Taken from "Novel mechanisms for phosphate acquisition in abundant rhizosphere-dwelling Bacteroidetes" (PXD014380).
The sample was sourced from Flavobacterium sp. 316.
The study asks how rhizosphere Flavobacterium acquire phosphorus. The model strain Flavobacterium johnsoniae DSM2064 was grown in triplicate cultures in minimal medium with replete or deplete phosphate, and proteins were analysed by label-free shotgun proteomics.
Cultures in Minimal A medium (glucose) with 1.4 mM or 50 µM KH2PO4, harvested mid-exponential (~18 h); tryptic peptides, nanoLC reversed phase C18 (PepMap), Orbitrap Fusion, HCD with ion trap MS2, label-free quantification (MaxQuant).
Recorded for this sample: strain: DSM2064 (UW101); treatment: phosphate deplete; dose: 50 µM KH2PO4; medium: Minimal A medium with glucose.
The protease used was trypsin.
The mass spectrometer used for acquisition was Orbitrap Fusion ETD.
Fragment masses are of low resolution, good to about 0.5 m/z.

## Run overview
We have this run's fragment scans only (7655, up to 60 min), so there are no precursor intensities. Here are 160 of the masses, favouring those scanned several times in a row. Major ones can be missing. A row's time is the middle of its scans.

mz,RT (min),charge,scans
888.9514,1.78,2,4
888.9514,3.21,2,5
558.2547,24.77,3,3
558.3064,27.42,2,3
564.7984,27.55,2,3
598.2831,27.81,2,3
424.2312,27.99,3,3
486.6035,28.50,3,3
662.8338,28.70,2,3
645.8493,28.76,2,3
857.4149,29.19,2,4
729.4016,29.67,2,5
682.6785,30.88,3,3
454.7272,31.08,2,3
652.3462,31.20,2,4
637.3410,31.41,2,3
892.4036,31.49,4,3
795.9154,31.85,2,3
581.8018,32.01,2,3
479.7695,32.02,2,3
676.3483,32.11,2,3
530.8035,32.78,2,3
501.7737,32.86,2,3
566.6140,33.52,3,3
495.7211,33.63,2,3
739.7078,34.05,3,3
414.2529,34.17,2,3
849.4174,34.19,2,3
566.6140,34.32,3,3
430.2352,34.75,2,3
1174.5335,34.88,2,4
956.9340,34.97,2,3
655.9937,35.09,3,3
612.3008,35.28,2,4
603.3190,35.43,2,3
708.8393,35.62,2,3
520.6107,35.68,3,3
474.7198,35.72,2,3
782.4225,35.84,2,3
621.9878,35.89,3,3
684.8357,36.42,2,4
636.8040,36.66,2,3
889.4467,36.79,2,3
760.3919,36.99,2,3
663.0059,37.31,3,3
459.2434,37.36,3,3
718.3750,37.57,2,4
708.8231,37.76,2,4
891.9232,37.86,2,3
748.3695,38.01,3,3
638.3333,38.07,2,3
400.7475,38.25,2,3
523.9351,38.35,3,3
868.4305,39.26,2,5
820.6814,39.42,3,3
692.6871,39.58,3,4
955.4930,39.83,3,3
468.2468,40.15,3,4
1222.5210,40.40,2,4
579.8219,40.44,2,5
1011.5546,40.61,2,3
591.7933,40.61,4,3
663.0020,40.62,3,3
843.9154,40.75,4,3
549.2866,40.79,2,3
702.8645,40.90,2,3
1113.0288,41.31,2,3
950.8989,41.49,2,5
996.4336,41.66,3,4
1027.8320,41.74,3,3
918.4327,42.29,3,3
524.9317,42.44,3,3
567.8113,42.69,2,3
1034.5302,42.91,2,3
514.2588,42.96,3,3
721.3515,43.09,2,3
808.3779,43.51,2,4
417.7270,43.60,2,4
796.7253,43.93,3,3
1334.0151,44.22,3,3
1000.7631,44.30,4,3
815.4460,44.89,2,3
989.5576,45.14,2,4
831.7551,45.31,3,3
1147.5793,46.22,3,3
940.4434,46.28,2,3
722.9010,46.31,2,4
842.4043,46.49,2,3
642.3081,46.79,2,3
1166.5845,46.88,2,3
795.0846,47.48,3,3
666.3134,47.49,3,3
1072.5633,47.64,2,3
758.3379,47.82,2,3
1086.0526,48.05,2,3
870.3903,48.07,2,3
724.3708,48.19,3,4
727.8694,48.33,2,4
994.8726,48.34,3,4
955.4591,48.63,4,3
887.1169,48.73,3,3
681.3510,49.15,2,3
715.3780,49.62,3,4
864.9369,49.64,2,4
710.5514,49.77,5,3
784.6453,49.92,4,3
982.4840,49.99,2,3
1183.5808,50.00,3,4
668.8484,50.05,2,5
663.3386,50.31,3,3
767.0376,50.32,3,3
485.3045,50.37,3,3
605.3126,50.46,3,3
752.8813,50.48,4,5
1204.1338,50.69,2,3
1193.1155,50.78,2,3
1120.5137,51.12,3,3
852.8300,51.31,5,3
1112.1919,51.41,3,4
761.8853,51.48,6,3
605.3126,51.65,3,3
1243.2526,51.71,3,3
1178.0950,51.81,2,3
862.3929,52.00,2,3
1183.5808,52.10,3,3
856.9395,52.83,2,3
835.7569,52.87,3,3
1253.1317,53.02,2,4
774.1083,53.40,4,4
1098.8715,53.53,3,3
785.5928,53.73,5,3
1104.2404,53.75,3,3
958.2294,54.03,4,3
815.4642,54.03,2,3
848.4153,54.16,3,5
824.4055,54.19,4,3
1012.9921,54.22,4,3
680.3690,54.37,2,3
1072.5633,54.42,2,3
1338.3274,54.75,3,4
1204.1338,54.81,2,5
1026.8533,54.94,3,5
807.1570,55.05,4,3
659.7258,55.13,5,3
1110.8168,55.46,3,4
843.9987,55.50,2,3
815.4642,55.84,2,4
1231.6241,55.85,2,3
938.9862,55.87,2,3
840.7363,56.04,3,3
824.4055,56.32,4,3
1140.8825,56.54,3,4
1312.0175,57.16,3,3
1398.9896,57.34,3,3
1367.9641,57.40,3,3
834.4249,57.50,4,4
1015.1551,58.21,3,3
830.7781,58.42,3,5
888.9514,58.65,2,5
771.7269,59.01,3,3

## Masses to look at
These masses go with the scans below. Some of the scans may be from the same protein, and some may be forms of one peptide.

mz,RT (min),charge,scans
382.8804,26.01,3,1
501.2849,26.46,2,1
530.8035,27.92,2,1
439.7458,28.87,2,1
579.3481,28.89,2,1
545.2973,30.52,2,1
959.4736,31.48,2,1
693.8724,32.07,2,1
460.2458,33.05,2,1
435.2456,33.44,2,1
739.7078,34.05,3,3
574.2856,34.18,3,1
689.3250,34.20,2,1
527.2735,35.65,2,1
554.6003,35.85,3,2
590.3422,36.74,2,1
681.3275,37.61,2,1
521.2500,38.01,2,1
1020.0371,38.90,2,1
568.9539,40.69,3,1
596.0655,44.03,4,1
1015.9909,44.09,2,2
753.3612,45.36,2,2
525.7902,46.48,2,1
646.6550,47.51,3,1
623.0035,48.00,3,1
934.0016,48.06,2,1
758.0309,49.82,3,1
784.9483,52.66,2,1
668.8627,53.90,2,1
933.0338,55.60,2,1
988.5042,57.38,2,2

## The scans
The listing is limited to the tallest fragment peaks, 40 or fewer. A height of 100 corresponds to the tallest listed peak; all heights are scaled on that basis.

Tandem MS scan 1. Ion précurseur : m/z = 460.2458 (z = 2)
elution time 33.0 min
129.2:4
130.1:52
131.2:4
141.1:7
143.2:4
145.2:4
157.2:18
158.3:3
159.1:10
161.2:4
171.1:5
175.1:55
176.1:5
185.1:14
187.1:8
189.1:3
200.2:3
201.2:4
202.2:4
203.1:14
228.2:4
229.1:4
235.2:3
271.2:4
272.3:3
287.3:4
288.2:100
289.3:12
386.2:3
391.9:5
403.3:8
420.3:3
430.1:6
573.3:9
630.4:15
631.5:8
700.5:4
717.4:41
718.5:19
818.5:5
Peaks accounted for: no assignments
Best candidate: unassigned

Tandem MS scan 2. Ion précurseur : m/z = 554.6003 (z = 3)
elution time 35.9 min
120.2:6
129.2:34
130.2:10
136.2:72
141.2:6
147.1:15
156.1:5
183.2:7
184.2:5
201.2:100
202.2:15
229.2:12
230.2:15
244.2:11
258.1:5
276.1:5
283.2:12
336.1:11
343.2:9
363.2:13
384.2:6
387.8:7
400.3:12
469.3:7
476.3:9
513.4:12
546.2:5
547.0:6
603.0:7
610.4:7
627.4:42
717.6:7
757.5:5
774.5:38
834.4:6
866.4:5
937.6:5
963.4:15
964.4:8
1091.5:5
Peaks accounted for: 147.1 y1 +K, 276.1 y2 +E, 363.2 y3 +S, 476.3 y4 +L, 834.4 y7 +END, 963.4 y8 +E, 1091.5 y9 +K, 546.2 y9 2+, 603.0 y10 2+ +L, 717.6 y12 2+ +ND, 229.2 b2 +DL, 343.2 b3 +N, 129.2 y1-H2O, 258.1 y2-H2O, 201.2 a2, 964.4 y8 M+1
Best candidate: DLNDLKEENDLSEK
How sure: 99%
Source protein: Protein involved in gliding motility SprD (SAMN02927916_0929, A0ABY0LC92, Flavobacterium anhuiense)

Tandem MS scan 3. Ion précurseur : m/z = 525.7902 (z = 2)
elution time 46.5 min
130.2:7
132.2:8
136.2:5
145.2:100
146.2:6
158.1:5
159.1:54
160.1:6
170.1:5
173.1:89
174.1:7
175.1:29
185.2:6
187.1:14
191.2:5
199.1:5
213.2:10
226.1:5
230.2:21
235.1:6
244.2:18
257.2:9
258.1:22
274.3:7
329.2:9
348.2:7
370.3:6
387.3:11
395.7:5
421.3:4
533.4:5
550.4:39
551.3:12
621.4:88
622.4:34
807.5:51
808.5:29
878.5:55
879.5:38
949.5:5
Peaks accounted for: 175.1 y1 +R, 274.3 y2 +V, 387.3 y3 +L, 550.4 y4 +Y, 621.4 y5 +A, 807.5 y6 +W, 878.5 y7 +A, 949.5 y8 +A, 173.1 b2 +TA, 244.2 b3 +A, 158.1 y1-NH3, 257.2 y2-NH3, 370.3 y3-NH3, 533.4 y4-NH3, 226.1 b3-H2O, 145.2 a2, 136.2 imm. Y, 159.1 imm. W, 551.3 y4 M+1, 622.4 y5 M+1, 808.5 y6 M+1, 879.5 y7 M+1
Best candidate: TAAWAYLVR
How sure: 99%
Source protein: RagB/SusD domain-containing protein (NU08_4293, A0A444VSV8, Flavobacterium anhuiense)

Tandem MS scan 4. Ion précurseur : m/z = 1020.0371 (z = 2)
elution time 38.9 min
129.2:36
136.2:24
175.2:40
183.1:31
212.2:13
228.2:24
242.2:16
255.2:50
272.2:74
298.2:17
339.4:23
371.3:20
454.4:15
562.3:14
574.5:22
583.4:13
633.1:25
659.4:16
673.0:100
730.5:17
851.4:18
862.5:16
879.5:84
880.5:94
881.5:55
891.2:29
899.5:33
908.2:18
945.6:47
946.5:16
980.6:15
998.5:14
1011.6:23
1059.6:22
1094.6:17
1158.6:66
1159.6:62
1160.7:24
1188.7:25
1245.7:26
Peaks accounted for: 175.2 y1 +R, 272.2 y2 +P, 371.3 y3 +V, 945.6 y8, 1059.6 y9 +N, 1188.7 y10 +E, 673.0 y11 2+ +R, 730.5 y12 2+ +D, 899.5 y15 2+ +PIQ, 129.2 b2 +AG, 242.2 b3 +I, 339.4 b4 +P, 980.6 b9, 1094.6 b10 +N, 255.2 y2-NH3, 562.3 b6-H2O, 851.4 b8 or y14 2+, 136.2 imm. Y, 946.5 y8 M+1
Best candidate: AGIPIQDRENPTNVYVPR
How sure: 99%
Source protein: RagB/SusD domain-containing protein (NU08_4293, A0A444VSV8, Flavobacterium anhuiense)

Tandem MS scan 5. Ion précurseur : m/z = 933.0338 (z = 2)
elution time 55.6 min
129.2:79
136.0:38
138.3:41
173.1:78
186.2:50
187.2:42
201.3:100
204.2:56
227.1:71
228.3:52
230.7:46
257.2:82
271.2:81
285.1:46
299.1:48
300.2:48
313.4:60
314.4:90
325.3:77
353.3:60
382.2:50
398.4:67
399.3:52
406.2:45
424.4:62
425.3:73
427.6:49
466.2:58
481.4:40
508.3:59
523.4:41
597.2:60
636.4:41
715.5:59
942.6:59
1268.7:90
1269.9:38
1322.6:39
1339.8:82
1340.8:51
Peaks accounted for: 204.2 y2 +GK, 715.5 y7, 942.6 y10 +GGI, 1268.7 y14, 1339.8 y15 +A, 129.2 b2 +GA, 186.2 b3 +G, 299.1 b4 +I, 597.2 b8, 508.3 b7-H2O, 636.4 b9-H2O, 1269.9 y14 M+1, 1340.8 y15 M+1
Best candidate: GAGIGAVAGGVIGGILGNNLGK
How sure: 90%
Source protein: Outer membrane protein OmpA (SAMN02927916_3701, A0ABY0M434, Flavobacterium anhuiense)

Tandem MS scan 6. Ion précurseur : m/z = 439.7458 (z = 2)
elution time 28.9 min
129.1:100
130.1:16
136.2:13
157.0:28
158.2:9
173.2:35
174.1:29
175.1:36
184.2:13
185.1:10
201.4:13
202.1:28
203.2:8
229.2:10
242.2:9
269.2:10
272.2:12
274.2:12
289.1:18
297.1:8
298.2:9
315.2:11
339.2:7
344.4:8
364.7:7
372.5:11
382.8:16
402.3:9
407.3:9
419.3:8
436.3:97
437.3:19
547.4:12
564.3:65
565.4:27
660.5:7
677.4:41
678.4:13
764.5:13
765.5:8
Peaks accounted for: 175.1 y1 +R, 289.1 y2 +N, 436.3 y3 +F, 564.3 y4 +K, 677.4 y5 +L, 339.2 y5 2+, 764.5 y6 +S, 382.8 y6 2+, 202.1 b2 +NS, 315.2 b3 +L, 272.2 y2-NH3, 419.3 y3-NH3, 660.5 y5-NH3, 297.1 b3-H2O, 298.2 b3-NH3, 437.3 y3 M+1, 565.4 y4 M+1, 678.4 y5 M+1, 765.5 y6 M+1
Best candidate: NSLKFNR
How sure: 99%
Source protein: Protein involved in gliding motility SprD (SAMN02927916_0929, A0ABY0LC92, Flavobacterium anhuiense)

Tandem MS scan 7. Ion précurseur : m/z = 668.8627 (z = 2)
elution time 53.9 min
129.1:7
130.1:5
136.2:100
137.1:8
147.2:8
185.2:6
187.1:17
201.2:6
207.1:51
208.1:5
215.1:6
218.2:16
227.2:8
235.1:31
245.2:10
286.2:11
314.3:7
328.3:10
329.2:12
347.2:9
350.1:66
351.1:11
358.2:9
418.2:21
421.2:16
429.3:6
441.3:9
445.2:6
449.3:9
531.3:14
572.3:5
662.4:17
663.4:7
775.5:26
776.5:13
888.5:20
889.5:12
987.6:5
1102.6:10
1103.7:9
Peaks accounted for: 147.2 y1 +K, 218.2 y2 +A, 347.2 y3 +E, 418.2 y4 +A, 531.3 y5 +L, 662.4 y6 +M, 775.5 y7 +L, 888.5 y8 +I, 987.6 y9 +V, 1102.6 y10 +D, 235.1 b2 +YA, 350.1 b3 +D, 449.3 b4 +V, 129.1 y1-H2O, 201.2 y2-NH3, 329.2 y3-H2O, 207.1 a2, 421.2 a4, 351.1 b3 M+1, 663.4 y6 M+1, 776.5 y7 M+1, 889.5 y8 M+1
Best candidate: YADVILMLAEAK
How sure: 99%
Source protein: RagB/SusD domain-containing protein (NU08_4293, A0A444VSV8, Flavobacterium anhuiense)

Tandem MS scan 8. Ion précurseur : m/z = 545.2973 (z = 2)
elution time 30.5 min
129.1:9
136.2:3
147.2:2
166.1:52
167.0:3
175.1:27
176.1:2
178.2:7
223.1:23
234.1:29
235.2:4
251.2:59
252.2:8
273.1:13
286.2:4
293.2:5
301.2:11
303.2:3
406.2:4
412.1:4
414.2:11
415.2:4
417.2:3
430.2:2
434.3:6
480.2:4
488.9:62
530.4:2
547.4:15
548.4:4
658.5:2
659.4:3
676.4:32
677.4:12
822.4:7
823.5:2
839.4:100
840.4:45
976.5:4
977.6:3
Peaks accounted for: 175.1 y1 +R, 303.2 y2 +K, 434.3 y3 +M, 547.4 y4 +I, 676.4 y5 +E, 839.4 y6 +Y, 976.5 y7 +H, 488.9 y7 2+, 251.2 b2 +IH, 414.2 b3 +Y, 286.2 y2-NH3, 417.2 y3-NH3, 530.4 y4-NH3, 658.5 y5-H2O, 659.4 y5-NH3, 822.4 y6-NH3, 234.1 b2-NH3, 223.1 a2, 136.2 imm. Y, 415.2 b3 M+1, 548.4 y4 M+1, 677.4 y5 M+1, 823.5 y6-NH3 M+1, 840.4 y6 M+1, 977.6 y7 M+1
Best candidate: IHYEIMKR
How sure: 99%
Source protein: RagB/SusD domain-containing protein (NU08_4293, A0A444VSV8, Flavobacterium anhuiense)

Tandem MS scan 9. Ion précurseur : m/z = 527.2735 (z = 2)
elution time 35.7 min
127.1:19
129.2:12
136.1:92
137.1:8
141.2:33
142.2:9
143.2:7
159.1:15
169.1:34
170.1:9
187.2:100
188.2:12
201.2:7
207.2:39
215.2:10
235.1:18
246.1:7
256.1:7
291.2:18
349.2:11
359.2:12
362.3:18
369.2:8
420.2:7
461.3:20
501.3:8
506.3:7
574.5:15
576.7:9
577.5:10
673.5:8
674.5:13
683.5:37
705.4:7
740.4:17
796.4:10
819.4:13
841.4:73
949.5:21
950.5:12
Peaks accounted for: 291.2 y3 +SGK, 362.3 y4 +A, 461.3 y5 +V, 574.5 y6 +I, 705.4 y7 +M, 819.4 y8 +N, 235.1 b2 +YA, 349.2 b3 +N, 129.2 y1-H2O, 187.2 y2-NH3, 207.2 a2
Best candidate: YANMIVASGK
How sure: 99%
Source protein: RagB/SusD domain-containing protein (NU08_4293, A0A444VSV8, Flavobacterium anhuiense)

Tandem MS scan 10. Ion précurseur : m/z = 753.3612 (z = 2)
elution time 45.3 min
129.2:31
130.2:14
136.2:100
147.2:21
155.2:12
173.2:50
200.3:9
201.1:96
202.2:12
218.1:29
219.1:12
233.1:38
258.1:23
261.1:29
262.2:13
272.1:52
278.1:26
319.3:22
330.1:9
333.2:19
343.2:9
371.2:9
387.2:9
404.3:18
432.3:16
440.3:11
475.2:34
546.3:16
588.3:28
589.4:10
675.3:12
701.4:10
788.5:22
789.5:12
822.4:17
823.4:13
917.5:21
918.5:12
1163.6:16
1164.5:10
Peaks accounted for: 147.2 y1 +K, 218.1 y2 +A, 333.2 y3 +D, 404.3 y4 +A, 475.2 y5 +A, 588.3 y6 +L, 701.4 y7 +I, 788.5 y8 +S, 917.5 y9 +Q(deam), 1163.6 y11 +DM, 201.1 b2 +AE, 272.1 b3 +A, 343.2 b4 +A, 129.2 y1-H2O, 387.2 y4-NH3, 440.3 b5-H2O, 173.2 a2, 589.4 y6 M+1, 789.5 y8 M+1, 1164.5 y11 M+1
Best candidate: AEAADMQ(deam)SILAADAK
How sure: 98%
Source protein: Protein involved in gliding motility SprD (SAMN02927916_0929, A0ABY0LC92, Flavobacterium anhuiense)

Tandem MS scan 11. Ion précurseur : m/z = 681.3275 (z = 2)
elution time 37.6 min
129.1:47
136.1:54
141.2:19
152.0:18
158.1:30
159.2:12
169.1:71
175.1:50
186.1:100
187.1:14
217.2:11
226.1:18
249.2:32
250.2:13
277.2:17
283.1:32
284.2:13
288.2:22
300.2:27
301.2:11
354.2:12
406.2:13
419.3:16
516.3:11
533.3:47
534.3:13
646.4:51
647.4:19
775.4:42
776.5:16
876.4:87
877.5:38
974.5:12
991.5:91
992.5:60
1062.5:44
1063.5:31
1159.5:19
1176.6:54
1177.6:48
Peaks accounted for: 175.1 y1 +R, 288.2 y2 +I, 419.3 y3 +M, 533.3 y4 +N, 646.4 y5 +I, 775.4 y6 +E, 876.4 y7 +T, 991.5 y8 +D, 1062.5 y9 +A, 1176.6 y10 +N, 186.1 b2 +GQ, 300.2 b3 +N, 516.3 y4-NH3, 974.5 y8-NH3, 169.1 b2-NH3, 283.1 b3-NH3, 354.2 b4-NH3, 158.1 a2 or y1-NH3, 1159.5 y10-NH3 or a11, 534.3 y4 M+1, 647.4 y5 M+1, 776.5 y6 M+1, 877.5 y7 M+1, 992.5 y8 M+1, 1063.5 y9 M+1, 1177.6 y10 M+1
Best candidate: GQNADTEINMIR
How sure: 99%
Source protein: RagB/SusD domain-containing protein (NU08_4293, A0A444VSV8, Flavobacterium anhuiense)

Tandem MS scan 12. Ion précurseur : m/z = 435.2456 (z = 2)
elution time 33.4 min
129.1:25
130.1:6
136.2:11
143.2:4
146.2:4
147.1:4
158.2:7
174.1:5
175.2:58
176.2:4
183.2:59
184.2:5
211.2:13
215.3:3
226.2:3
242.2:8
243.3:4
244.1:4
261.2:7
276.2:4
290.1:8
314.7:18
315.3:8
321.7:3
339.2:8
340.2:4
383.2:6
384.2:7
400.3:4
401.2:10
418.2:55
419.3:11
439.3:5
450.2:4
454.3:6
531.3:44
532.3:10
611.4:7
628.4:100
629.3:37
Against scan 4, this peptide measures about 1169.58 Da lighter. Recurring here: scan 4's b2, b3, b4 and y1. Moved by the same mass, divided by the ion's charge: scan 4's y15 2+ to 314.7 (y5 2+ here).
Peaks accounted for: 175.2 y1 +R, 290.1 y2 +D, 418.2 y3 +Q, 531.3 y4 +I, 628.4 y5 +P, 314.7 y5 2+, 129.1 b2 +AG, 242.2 b3 +I, 339.2 b4 +P, 158.2 y1-NH3, 401.2 y3-NH3, 611.4 y5-NH3, 419.3 y3 M+1, 532.3 y4 M+1, 629.3 y5 M+1
Best candidate: AGIPIQDR
How sure: 99%
Source protein: RagB/SusD domain-containing protein (NU08_4293, A0A444VSV8, Flavobacterium anhuiense)

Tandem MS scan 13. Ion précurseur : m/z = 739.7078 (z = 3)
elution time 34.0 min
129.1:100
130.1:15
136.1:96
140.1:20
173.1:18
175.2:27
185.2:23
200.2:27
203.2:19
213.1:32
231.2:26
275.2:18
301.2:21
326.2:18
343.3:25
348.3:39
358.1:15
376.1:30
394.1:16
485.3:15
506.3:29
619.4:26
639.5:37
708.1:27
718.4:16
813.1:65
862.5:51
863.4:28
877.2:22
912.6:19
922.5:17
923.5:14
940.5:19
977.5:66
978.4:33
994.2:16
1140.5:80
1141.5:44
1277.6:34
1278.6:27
Peaks accounted for: 175.2 y1 +R, 343.3 y3 +PA, 506.3 y4 +Y, 619.4 y5 +I, 718.4 y6 +V, 862.5 y8 +GS, 977.5 y9 +N(deam), 1140.5 y10 +Y, 1277.6 y11 +H, 639.5 y11 2+, 708.1 y12 2+ +H, 813.1 y14 2+ +PL, 877.2 y15 2+ +K, 912.6 y16 2+ +A, 994.2 y17 2+ +Y, 231.2 b2 +ET, 394.1 b3 +Y, 940.5 b8, 326.2 y3-NH3, 213.1 b2-H2O, 376.1 b3-H2O, 922.5 b8-H2O, 203.2 a2, 136.1 imm. Y, 863.4 y8 M+1, 978.4 y9 M+1, 1141.5 y10 M+1, 1278.6 y11 M+1
Best candidate: ETYAKPLHHYN(deam)GSVIYPAR
How sure: 98%
Source protein: RagB/SusD domain-containing protein (NU08_4293, A0A444VSV8, Flavobacterium anhuiense)

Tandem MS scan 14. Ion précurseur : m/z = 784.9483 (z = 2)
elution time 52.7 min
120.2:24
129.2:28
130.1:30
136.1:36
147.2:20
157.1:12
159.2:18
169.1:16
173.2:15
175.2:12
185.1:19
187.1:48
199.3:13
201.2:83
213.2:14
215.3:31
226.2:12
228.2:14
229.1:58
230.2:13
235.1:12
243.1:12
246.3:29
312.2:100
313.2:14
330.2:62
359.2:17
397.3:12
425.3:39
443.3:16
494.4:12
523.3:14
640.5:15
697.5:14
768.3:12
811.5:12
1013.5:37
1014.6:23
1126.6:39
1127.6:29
Peaks accounted for: 147.2 y1 +K, 246.3 y2 +V, 359.2 y3 +I, 640.5 y6 +PAL, 697.5 y7 +G, 811.5 y8 +N, 1013.5 y10 +DS, 1126.6 y11 +L, 229.1 b2 +DI, 330.2 b3 +T, 443.3 b4 +I, 129.2 y1-H2O, 130.1 y1-NH3, 228.2 y2-H2O, 312.2 b3-H2O, 425.3 b4-H2O, 201.2 a2, 1014.6 y10 M+1, 1127.6 y11 M+1
Best candidate: DITILDSNGPALIVK
How sure: 99%
Source protein: Por secretion system C-terminal sorting domain-containing protein (NU08_4542, A0A444VSI7, Flavobacterium anhuiense)

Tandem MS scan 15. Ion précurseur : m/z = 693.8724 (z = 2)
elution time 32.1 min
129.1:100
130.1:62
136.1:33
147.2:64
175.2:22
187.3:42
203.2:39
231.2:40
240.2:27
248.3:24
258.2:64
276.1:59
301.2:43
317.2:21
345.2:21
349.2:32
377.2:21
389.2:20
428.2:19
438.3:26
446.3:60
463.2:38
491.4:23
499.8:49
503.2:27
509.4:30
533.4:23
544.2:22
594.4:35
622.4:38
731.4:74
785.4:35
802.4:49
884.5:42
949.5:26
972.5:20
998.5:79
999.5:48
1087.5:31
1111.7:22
Peaks accounted for: 147.2 y1 +K, 276.1 y2 +E, 389.2 y3 +I, 503.2 y4 +N, 949.5 y8, 544.2 y9 2+ +H, 301.2 b3 +KGD, 438.3 b4 +H, 509.4 b5 +A, 622.4 b6 +I, 785.4 b7 +Y, 884.5 b8 +V, 998.5 b9 +N, 499.8 b9 2+, 1111.7 b10 +I, 129.1 y1-H2O, 491.4 b5-H2O or b9-NH3 2+, 136.1 imm. Y, 999.5 b9 M+1
Best candidate: KGDHAIYVNIEK
How sure: 99%
Source protein: Por secretion system C-terminal sorting domain-containing protein (NU08_4542, A0A444VSI7, Flavobacterium anhuiense)

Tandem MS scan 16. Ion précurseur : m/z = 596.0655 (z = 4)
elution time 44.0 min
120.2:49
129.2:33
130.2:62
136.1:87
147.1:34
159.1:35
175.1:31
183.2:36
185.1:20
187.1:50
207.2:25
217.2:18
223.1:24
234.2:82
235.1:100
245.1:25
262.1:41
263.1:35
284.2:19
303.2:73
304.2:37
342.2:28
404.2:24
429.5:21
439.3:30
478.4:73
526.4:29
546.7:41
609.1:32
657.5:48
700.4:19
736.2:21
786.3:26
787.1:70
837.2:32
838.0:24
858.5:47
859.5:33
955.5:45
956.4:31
Peaks accounted for: 147.1 y1 +K, 234.2 y2 +S, 404.2 y4 +AV, 858.5 y8, 955.5 y9 +P, 478.4 y9 2+, 262.1 b2 +NF, 609.1 b10 2+, 657.5 b11 2+ +P, 217.2 y2-NH3, 245.1 b2-NH3, 120.2 imm. F, 159.1 imm. W, 859.5 y8 M+1, 956.4 y9 M+1
Best candidate: NFNPAIHHVWPIPPDEIAVSK
How sure: 90%
Source protein: RagB/SusD domain-containing protein (NU08_4293, A0A444VSV8, Flavobacterium anhuiense)

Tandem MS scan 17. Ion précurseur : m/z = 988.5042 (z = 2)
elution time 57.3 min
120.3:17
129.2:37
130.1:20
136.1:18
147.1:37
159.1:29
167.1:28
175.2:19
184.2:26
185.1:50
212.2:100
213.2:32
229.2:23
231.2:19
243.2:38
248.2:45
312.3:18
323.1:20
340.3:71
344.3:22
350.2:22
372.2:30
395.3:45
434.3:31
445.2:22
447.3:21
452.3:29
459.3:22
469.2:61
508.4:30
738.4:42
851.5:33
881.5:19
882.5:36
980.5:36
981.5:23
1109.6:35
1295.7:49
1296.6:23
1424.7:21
Peaks accounted for: no assignments
Best candidate: unidentified

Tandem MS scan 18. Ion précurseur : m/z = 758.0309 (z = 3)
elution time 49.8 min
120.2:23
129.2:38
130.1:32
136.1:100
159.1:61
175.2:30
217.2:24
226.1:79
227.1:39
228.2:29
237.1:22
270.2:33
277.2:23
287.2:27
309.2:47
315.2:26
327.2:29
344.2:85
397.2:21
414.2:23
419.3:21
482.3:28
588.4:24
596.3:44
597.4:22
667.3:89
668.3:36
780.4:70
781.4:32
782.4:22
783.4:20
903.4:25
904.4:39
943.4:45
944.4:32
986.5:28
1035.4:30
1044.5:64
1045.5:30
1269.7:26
Peaks accounted for: 175.2 y1 +R, 482.3 y4 +YSG, 596.3 y5 +N, 667.3 y6 +A, 780.4 y7 +L, 943.4 y8 +Y, 1044.5 y9 +T, 1269.7 y11 +PQ, 315.2 b2 +QW, 414.2 b3 +V, 397.2 b3-NH3, 986.5 b8-NH3, 287.2 a2, 904.4 a7, 120.2 imm. F, 136.1 imm. Y, 159.1 imm. W, 597.4 y5 M+1, 668.3 y6 M+1, 781.4 y7 M+1, 944.4 y8 M+1, 1045.5 y9 M+1
Best candidate: QWVQFENAPQTYLANYSGR
How sure: 99%
Source protein: Protein involved in gliding motility SprD (SAMN02927916_0929, A0ABY0LC92, Flavobacterium anhuiense)

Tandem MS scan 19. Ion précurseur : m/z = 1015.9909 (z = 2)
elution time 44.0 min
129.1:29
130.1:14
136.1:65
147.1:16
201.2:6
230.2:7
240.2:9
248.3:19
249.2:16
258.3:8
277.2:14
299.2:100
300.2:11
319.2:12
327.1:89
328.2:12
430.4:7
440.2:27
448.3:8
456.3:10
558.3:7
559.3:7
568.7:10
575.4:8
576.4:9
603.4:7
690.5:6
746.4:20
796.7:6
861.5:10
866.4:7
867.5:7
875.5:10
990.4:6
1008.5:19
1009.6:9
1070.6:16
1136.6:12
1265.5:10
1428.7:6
Peaks accounted for: 147.1 y1 +K, 248.3 y2 +T, 319.2 y3 +A, 448.3 y4 +E, 576.4 y5 +Q, 746.4 y7 +GL, 861.5 y8 +D, 1008.5 y9 +F, 1136.6 y10 +K, 568.7 y10 2+, 1265.5 y11 +E, 1428.7 y12 +Y, 796.7 y13 2+ +Y, 327.1 b2 +YY, 440.2 b3 +I, 603.4 b4 +Y, 129.1 y1-H2O, 230.2 y2-H2O, 430.4 y4-H2O, 558.3 y5-H2O, 559.3 y5-NH3, 990.4 y9-H2O, 299.2 a2, 575.4 a4, 867.5 a6, 1009.6 y9 M+1
Best candidate: YYIYYEKFDGLQEATK
How sure: 99%
Source protein: Protein involved in gliding motility SprD (SAMN02927916_0929, A0ABY0LC92, Flavobacterium anhuiense)

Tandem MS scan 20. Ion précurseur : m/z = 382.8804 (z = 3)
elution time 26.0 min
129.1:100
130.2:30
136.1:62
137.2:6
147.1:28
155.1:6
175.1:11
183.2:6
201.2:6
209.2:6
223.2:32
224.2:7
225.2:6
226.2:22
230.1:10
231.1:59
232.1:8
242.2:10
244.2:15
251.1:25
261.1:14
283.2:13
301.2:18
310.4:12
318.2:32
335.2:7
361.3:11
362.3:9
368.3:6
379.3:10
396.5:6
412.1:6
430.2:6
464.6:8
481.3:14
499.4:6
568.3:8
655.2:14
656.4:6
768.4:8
Peaks accounted for: 147.1 y1 +K, 261.1 y2 +N, 318.2 y3 +G, 481.3 y4 +Y, 568.3 y5 +S, 655.2 y6 +S, 768.4 y7 +L, 242.2 b2 +IK, 379.3 b3 +H, 223.2 b6 3+ +LSS, 129.1 y1-H2O, 244.2 y2-NH3, 301.2 y3-NH3, 361.3 b3-H2O, 136.1 imm. Y, 656.4 y6 M+1
Best candidate: IKHLSSYGNK
How sure: 99%
Source protein: Por secretion system C-terminal sorting domain-containing protein (NU08_4542, A0A444VSI7, Flavobacterium anhuiense)

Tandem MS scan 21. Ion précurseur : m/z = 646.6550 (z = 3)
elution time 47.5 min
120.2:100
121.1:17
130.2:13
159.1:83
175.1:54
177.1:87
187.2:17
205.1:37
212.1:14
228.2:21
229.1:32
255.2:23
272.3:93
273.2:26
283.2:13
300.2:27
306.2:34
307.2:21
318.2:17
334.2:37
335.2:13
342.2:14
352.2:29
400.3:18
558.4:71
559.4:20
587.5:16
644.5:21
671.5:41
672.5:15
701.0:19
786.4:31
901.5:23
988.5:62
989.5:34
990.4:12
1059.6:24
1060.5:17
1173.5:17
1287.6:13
Peaks accounted for: 175.1 y1 +R, 272.3 y2 +P, 400.3 y3 +K, 558.4 y5 +GT, 671.5 y6 +I, 786.4 y7 +D, 901.5 y8 +D, 988.5 y9 +S, 1059.6 y10 +A, 1173.5 y11 +N, 587.5 y11 2+, 1287.6 y12 +N, 644.5 y12 2+, 701.0 y13 2+ +L, 205.1 b2 +GF, 352.2 b3 +F, 255.2 y2-NH3, 187.2 b2-H2O, 334.2 b3-H2O, 177.1 a2, 120.2 imm. F, 159.1 imm. W, 559.4 y5 M+1, 672.5 y6 M+1, 989.5 y9 M+1, 1060.5 y10 M+1
Best candidate: GFFWLNNASDDIGTKPR
How sure: 99%
Source protein: RagB/SusD domain-containing protein (NU08_4293, A0A444VSV8, Flavobacterium anhuiense)

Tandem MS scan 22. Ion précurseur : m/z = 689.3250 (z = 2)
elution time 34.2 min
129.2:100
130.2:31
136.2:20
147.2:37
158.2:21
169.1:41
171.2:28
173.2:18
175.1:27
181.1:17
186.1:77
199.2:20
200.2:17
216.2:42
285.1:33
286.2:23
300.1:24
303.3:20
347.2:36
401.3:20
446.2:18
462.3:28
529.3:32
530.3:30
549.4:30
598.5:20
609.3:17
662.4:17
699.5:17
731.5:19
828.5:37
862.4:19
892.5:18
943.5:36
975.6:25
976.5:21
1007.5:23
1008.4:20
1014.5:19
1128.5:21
Compared with scan 11, this peptide measures about 16.00 Da heavier. Recurring here: scan 11's b2, b3 and y1. Moved by the same mass: scan 11's y4 to 549.4, y5 to 662.4, y7 to 892.5, y8 to 1007.5.
Peaks accounted for: 175.1 y1 +R, 549.4 y4 +NM(ox)I, 662.4 y5 +I, 892.5 y7 +TE, 1007.5 y8 +D, 186.1 b2 +GQ, 300.1 b3 +N, 943.5 b9, 169.1 b2-NH3, 158.2 a2 or y1-NH3
Best candidate: GQNADTEINM(ox)IR
How sure: 99%
Source protein: RagB/SusD domain-containing protein (NU08_4293, A0A444VSV8, Flavobacterium anhuiense)

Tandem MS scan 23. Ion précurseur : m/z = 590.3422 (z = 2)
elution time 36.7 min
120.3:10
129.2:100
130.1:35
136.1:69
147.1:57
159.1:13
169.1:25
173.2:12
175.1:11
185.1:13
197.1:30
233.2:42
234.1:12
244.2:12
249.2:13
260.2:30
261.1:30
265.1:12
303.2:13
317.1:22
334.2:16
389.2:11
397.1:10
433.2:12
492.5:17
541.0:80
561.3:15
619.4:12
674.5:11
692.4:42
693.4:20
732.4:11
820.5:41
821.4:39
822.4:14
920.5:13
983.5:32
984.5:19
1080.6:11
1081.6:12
Peaks accounted for: 147.1 y1 +K, 260.2 y2 +L, 692.4 y6, 820.5 y7 +K, 983.5 y8 +Y, 492.5 y8 2+, 1080.6 y9 +P, 541.0 y9 2+, 197.1 b2 +VP, 920.5 b8, 129.2 y1-H2O, 169.1 a2, 674.5 b6 or y6-H2O, 136.1 imm. Y, 693.4 y6 M+1, 984.5 y8 M+1
Best candidate: VPYKGEFVLK
How sure: 99%
Source protein: Por secretion system C-terminal sorting domain-containing protein (NU08_4542, A0A444VSI7, Flavobacterium anhuiense)

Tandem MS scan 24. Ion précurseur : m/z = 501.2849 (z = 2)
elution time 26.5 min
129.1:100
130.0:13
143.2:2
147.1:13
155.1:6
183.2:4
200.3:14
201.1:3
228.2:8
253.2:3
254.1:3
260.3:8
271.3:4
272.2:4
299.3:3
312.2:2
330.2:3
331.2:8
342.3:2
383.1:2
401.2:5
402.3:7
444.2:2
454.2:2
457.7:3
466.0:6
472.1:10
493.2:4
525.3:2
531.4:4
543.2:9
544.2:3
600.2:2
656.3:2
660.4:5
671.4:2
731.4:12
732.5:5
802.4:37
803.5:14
Peaks accounted for: 147.1 y1 +K, 260.3 y2 +L, 331.2 y3 +A, 402.3 y4 +A, 531.4 y5 +E, 660.4 y6 +E, 731.4 y7 +A, 802.4 y8 +A, 466.0 y9 2+ +K, 200.3 b2 +AK, 271.3 b3 +A, 342.3 b4 +A, 600.2 b6 +EE, 671.4 b7 +A, 129.1 y1-H2O, 183.2 b2-NH3, 253.2 b3-H2O, 454.2 b5-NH3, 732.5 y7 M+1, 803.5 y8 M+1
Best candidate: AKAAEEAALK
How sure: 99%
Source protein: Protein involved in gliding motility SprD (SAMN02927916_0929, A0ABY0LC92, Flavobacterium anhuiense)

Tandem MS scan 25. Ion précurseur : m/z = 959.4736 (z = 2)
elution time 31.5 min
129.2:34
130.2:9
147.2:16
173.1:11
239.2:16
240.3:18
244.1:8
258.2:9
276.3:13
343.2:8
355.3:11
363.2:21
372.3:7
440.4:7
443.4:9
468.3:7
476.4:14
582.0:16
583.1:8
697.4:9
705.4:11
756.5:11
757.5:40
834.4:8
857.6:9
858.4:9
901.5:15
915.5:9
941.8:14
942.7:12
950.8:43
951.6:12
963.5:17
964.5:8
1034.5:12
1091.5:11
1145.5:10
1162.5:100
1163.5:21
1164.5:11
Compared with scan 2, this peptide measures about 256.15 Da heavier. The peaks in common include scan 2's y1, y2, y3, y4, y7, y8 and y9.
Peaks accounted for: 147.2 y1 +K, 276.3 y2 +E, 363.2 y3 +S, 476.4 y4 +L, 705.4 y6 +ND, 834.4 y7 +E, 963.5 y8 +E, 1091.5 y9 +K, 372.3 b3 +QKD, 129.2 y1-H2O, 258.2 y2-H2O, 239.2 b2-H2O, 240.3 b2-NH3, 355.3 b3-NH3, 468.3 b4-NH3, 697.4 b6-NH3, 950.8 precursor-H2O 2+, 964.5 y8 M+1
Best candidate: QKDLNDLKEENDLSEK
How sure: 99%
Source protein: Protein involved in gliding motility SprD (SAMN02927916_0929, A0ABY0LC92, Flavobacterium anhuiense)

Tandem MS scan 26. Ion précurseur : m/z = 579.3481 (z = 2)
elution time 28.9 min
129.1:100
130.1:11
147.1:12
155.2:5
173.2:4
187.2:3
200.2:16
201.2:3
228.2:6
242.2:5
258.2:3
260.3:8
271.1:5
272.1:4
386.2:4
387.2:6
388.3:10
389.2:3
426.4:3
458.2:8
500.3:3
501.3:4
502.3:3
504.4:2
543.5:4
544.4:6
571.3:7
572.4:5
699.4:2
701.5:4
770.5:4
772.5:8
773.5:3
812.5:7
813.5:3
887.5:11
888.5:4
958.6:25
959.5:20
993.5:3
Peaks accounted for: 147.1 y1 +K, 260.3 y2 +I, 388.3 y3 +K, 501.3 y4 +L, 701.5 y6 +EA, 772.5 y7 +A, 887.5 y8 +D, 958.6 y9 +A, 200.2 b2 +AK, 271.1 b3 +A, 386.2 b4 +D, 770.5 b8, 129.1 y1-H2O, 242.2 y2-H2O, 993.5 b10-H2O, 389.2 y3 M+1, 773.5 y7 M+1, 888.5 y8 M+1
Best candidate: AKADAEALKIK
How sure: 99%
Source protein: Protein involved in gliding motility SprD (SAMN02927916_0929, A0ABY0LC92, Flavobacterium anhuiense)

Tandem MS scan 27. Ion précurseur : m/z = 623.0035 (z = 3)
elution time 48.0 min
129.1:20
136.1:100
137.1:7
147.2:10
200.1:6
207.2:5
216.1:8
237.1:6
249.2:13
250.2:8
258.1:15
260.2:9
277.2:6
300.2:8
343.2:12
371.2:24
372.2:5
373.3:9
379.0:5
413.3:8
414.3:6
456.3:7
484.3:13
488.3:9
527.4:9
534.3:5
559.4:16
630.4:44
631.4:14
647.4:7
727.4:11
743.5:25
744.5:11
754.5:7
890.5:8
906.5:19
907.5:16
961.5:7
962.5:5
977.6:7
Peaks accounted for: 147.2 y1 +K, 260.2 y2 +I, 373.3 y3 +L, 488.3 y4 +D, 559.4 y5 +A, 630.4 y6 +A, 743.5 y7 +I, 906.5 y8 +Y, 977.6 y9 +A, 200.1 b2 +AK, 413.3 b4 +NV, 207.2 b4 2+, 484.3 b5 +A, 727.4 b7 +EN, 890.5 b8 +Y, 961.5 b9 +A, 129.1 y1-H2O, 456.3 a5, 136.1 imm. Y, 631.4 y6 M+1, 744.5 y7 M+1, 962.5 b9 M+1
Best candidate: AKNVAENYAYIAADLIK
How sure: 99%
Source protein: RagB/SusD domain-containing protein (NU08_4293, A0A444VSV8, Flavobacterium anhuiense)

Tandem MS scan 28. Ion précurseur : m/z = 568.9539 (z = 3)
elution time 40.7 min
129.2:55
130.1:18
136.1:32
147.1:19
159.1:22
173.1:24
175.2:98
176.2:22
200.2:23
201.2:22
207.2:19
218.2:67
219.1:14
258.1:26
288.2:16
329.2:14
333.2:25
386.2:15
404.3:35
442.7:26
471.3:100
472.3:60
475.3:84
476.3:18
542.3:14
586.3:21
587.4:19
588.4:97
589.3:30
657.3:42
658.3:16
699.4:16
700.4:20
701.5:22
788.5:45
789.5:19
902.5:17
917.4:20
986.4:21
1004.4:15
Relative to scan 10, this peptide measures about 199.13 Da heavier. The peaks in common include scan 10's y1, y2, y3, y4, y5, y6, y7 and y8. Moved by the same mass: that scan's b3 to 471.3 (b5 here), b4 to 542.3 (b6 here).
Peaks accounted for: 147.1 y1 +K, 218.2 y2 +A, 333.2 y3 +D, 404.3 y4 +A, 475.3 y5 +A, 588.4 y6 +L, 701.5 y7 +I, 788.5 y8 +S, 200.2 b2 +AK, 136.1 b3 2+ +A, 471.3 b5 +EA, 542.3 b6 +A, 657.3 b7 +D, 329.2 b7 2+, 1004.4 b10 +MQ(deam)S, 129.2 y1-H2O, 917.4 b9 or y9, 476.3 y5 M+1, 589.3 y6 M+1, 658.3 b7 M+1, 789.5 y8 M+1
Best candidate: AKAEAADMQ(deam)SILAADAK
How sure: 90%
Source protein: Protein involved in gliding motility SprD (SAMN02927916_0929, A0ABY0LC92, Flavobacterium anhuiense)

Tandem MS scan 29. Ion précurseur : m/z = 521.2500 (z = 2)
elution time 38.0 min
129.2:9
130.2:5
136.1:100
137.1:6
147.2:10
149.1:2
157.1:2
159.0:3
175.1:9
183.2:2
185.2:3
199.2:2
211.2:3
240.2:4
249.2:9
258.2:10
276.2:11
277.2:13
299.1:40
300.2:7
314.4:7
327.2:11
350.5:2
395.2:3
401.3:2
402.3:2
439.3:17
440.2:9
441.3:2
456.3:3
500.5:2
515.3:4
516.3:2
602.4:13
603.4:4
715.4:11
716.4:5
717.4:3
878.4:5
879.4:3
Compared with scan 19, the neutral mass is about 989.48 Da lighter. Shared peaks include scan 19's b2, b4 and y1. Moved by the same mass: that scan's y11 to 276.2 (y2 here), y12 to 439.3 (y3 here).
Peaks accounted for: 147.2 y1 +K, 276.2 y2 +E, 439.3 y3 +Y, 602.4 y4 +Y, 715.4 y5 +I, 878.4 y6 +Y, 327.2 b2 +YY, 603.4 b4 +IY, 129.2 y1-H2O, 258.2 y2-H2O, 299.1 a2, 716.4 y5 M+1, 879.4 y6 M+1
Best candidate: YYIYYEK
How sure: 99%
Source protein: Protein involved in gliding motility SprD (SAMN02927916_0929, A0ABY0LC92, Flavobacterium anhuiense)

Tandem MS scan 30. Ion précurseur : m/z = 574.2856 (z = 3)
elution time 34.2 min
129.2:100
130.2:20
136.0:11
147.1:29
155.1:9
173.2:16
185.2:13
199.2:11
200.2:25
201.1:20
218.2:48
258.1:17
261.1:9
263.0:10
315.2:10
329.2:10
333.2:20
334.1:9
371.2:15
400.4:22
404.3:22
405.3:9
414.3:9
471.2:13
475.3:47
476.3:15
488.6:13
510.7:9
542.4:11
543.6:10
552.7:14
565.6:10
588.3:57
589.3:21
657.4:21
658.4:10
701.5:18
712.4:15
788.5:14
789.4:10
Relative to scan 28, this peptide measures about 16.00 Da heavier. Shared peaks include scan 28's y1, y2, y3, y4, y5, y6, y7 and y8.
Peaks accounted for: 147.1 y1 +K, 218.2 y2 +A, 333.2 y3 +D, 404.3 y4 +A, 475.3 y5 +A, 588.3 y6 +L, 701.5 y7 +I, 788.5 y8 +S, 200.2 b2 +AK, 471.2 b5 +AEA, 542.4 b6 +A, 657.4 b7 +D, 329.2 b7 2+, 510.7 b10 2+ +M(ox)Q(deam)S, 129.2 y1-H2O, 315.2 y3-H2O, 476.3 y5 M+1, 589.3 y6 M+1, 658.4 b7 M+1
Best candidate: AKAEAADM(ox)Q(deam)SILAADAK
How sure: 95%
Source protein: Protein involved in gliding motility SprD (SAMN02927916_0929, A0ABY0LC92, Flavobacterium anhuiense)

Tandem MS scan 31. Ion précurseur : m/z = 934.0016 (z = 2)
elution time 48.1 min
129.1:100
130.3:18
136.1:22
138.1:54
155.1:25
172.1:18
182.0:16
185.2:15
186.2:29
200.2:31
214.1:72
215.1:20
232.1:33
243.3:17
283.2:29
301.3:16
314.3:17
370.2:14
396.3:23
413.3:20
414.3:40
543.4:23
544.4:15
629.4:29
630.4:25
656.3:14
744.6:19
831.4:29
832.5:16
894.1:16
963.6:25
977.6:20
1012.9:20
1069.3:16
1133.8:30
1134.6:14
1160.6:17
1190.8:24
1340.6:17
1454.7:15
The same neutral mass as scan 27, in a different charge state and at about the same time. The peaks in common include that scan's b2, b4 and y9.
Peaks accounted for: 977.6 y9, 1454.7 y13, 200.2 b2 +AK, 314.3 b3 +N, 413.3 b4 +V, 129.1 y1-H2O, 243.3 y2-NH3, 182.0 b2-H2O, 396.3 b4-NH3, 172.1 a2, 136.1 imm. Y
Best candidate: AKNVAENYAYIAADLIK
How sure: 90%
Source protein: RagB/SusD domain-containing protein (NU08_4293, A0A444VSV8, Flavobacterium anhuiense)

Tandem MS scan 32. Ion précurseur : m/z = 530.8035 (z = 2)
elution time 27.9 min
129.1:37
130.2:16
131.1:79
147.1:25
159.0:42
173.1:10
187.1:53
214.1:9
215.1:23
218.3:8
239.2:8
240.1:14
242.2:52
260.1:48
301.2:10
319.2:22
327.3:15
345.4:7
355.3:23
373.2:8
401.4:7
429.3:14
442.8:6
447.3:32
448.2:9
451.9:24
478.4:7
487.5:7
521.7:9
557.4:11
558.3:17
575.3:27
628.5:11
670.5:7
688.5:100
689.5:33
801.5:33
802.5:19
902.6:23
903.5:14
Peaks accounted for: 147.1 y1 +K, 319.2 y3 +GD, 447.3 y4 +K, 575.3 y5 +Q, 688.5 y6 +L, 801.5 y7 +I, 401.4 y7 2+, 902.6 y8 +T, 451.9 y8 2+, 487.5 y9 2+ +A, 159.0 b2 +SA, 260.1 b3 +T, 373.2 b4 +I, 129.1 y1-H2O, 301.2 y3-H2O, 429.3 y4-H2O, 557.4 y5-H2O, 558.3 y5-NH3, 670.5 y6-H2O, 442.8 y8-H2O 2+, 478.4 y9-H2O 2+, 242.2 b3-H2O, 355.3 b4-H2O, 131.1 a2, 521.7 precursor-H2O 2+, 448.2 y4 M+1, 689.5 y6 M+1, 802.5 y7 M+1, 903.5 y8 M+1
Best candidate: SATILQKGDK
How sure: 99%
Source protein: RagB/SusD domain-containing protein (NU08_4293, A0A444VSV8, Flavobacterium anhuiense)

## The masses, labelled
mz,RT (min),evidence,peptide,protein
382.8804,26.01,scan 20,IKHLSSYGNK,Por secretion system C-terminal sorting domain-containing protein (A0A444VSI7)
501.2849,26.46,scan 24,AKAAEEAALK,Protein involved in gliding motility SprD (A0ABY0LC92)
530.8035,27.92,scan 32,SATILQKGDK,RagB/SusD domain-containing protein (A0A444VSV8)
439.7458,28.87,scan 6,NSLKFNR,Protein involved in gliding motility SprD (A0ABY0LC92)
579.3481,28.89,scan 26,AKADAEALKIK,Protein involved in gliding motility SprD (A0ABY0LC92)
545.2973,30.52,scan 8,IHYEIMKR,RagB/SusD domain-containing protein (A0A444VSV8)
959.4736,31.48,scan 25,QKDLNDLKEENDLSEK,Protein involved in gliding motility SprD (A0ABY0LC92)
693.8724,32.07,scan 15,KGDHAIYVNIEK,Por secretion system C-terminal sorting domain-containing protein (A0A444VSI7)
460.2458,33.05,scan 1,not assigned,-
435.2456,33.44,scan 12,AGIPIQDR,RagB/SusD domain-containing protein (A0A444VSV8)
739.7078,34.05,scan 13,ETYAKPLHHYN(deam)GSVIYPAR,RagB/SusD domain-containing protein (A0A444VSV8)
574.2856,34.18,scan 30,AKAEAADM(ox)Q(deam)SILAADAK,Protein involved in gliding motility SprD (A0ABY0LC92)
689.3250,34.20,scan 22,GQNADTEINM(ox)IR,RagB/SusD domain-containing protein (A0A444VSV8)
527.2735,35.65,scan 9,YANMIVASGK,RagB/SusD domain-containing protein (A0A444VSV8)
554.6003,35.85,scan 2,DLNDLKEENDLSEK,Protein involved in gliding motility SprD (A0ABY0LC92)
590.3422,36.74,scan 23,VPYKGEFVLK,Por secretion system C-terminal sorting domain-containing protein (A0A444VSI7)
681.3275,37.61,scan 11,GQNADTEINMIR,RagB/SusD domain-containing protein (A0A444VSV8)
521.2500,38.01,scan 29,YYIYYEK,Protein involved in gliding motility SprD (A0ABY0LC92)
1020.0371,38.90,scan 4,AGIPIQDRENPTNVYVPR,RagB/SusD domain-containing protein (A0A444VSV8)
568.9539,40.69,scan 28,AKAEAADMQ(deam)SILAADAK,Protein involved in gliding motility SprD (A0ABY0LC92)
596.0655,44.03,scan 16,NFNPAIHHVWPIPPDEIAVSK,RagB/SusD domain-containing protein (A0A444VSV8)
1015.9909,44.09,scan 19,YYIYYEKFDGLQEATK,Protein involved in gliding motility SprD (A0ABY0LC92)
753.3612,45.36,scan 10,AEAADMQ(deam)SILAADAK,Protein involved in gliding motility SprD (A0ABY0LC92)
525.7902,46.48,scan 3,TAAWAYLVR,RagB/SusD domain-containing protein (A0A444VSV8)
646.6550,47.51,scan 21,GFFWLNNASDDIGTKPR,RagB/SusD domain-containing protein (A0A444VSV8)
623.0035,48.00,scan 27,AKNVAENYAYIAADLIK,RagB/SusD domain-containing protein (A0A444VSV8)
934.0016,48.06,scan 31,AKNVAENYAYIAADLIK,RagB/SusD domain-containing protein (A0A444VSV8)
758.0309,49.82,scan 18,QWVQFENAPQTYLANYSGR,Protein involved in gliding motility SprD (A0ABY0LC92)
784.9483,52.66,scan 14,DITILDSNGPALIVK,Por secretion system C-terminal sorting domain-containing protein (A0A444VSI7)
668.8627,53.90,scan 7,YADVILMLAEAK,RagB/SusD domain-containing protein (A0A444VSV8)
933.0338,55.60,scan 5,GAGIGAVAGGVIGGILGNNLGK,Outer membrane protein OmpA (A0ABY0M434)
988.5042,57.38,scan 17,not assigned,-

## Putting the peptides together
- Scans 2, 6, 10, 18, 19, 24, 25, 26, 28, 29 and 30: 10 peptides of Protein involved in gliding motility SprD (SAMN02927916_0929, A0ABY0LC92, Flavobacterium anhuiense). These scans cover residues 37-43, 67-85, 642-658, 702-711, 737-747, 1328-1343 and 1543-1558 of its 1579 residues.
- Scans 3, 4, 7, 8, 9, 11, 12, 13, 16, 21, 22, 27, 31 and 32: 12 peptides of RagB/SusD domain-containing protein (NU08_4293, A0A444VSV8, Flavobacterium anhuiense). These scans cover residues 64-80, 104-111, 156-190, 212-220, 234-243, 318-327, 394-405, 409-420 and 463-502 of its 511 residues.
- Scans 14, 15, 20 and 23: 4 peptides of Por secretion system C-terminal sorting domain-containing protein (NU08_4542, A0A444VSI7, Flavobacterium anhuiense). These scans cover residues 76-87, 592-606, 934-943 and 1894-1903 of its 2759 residues.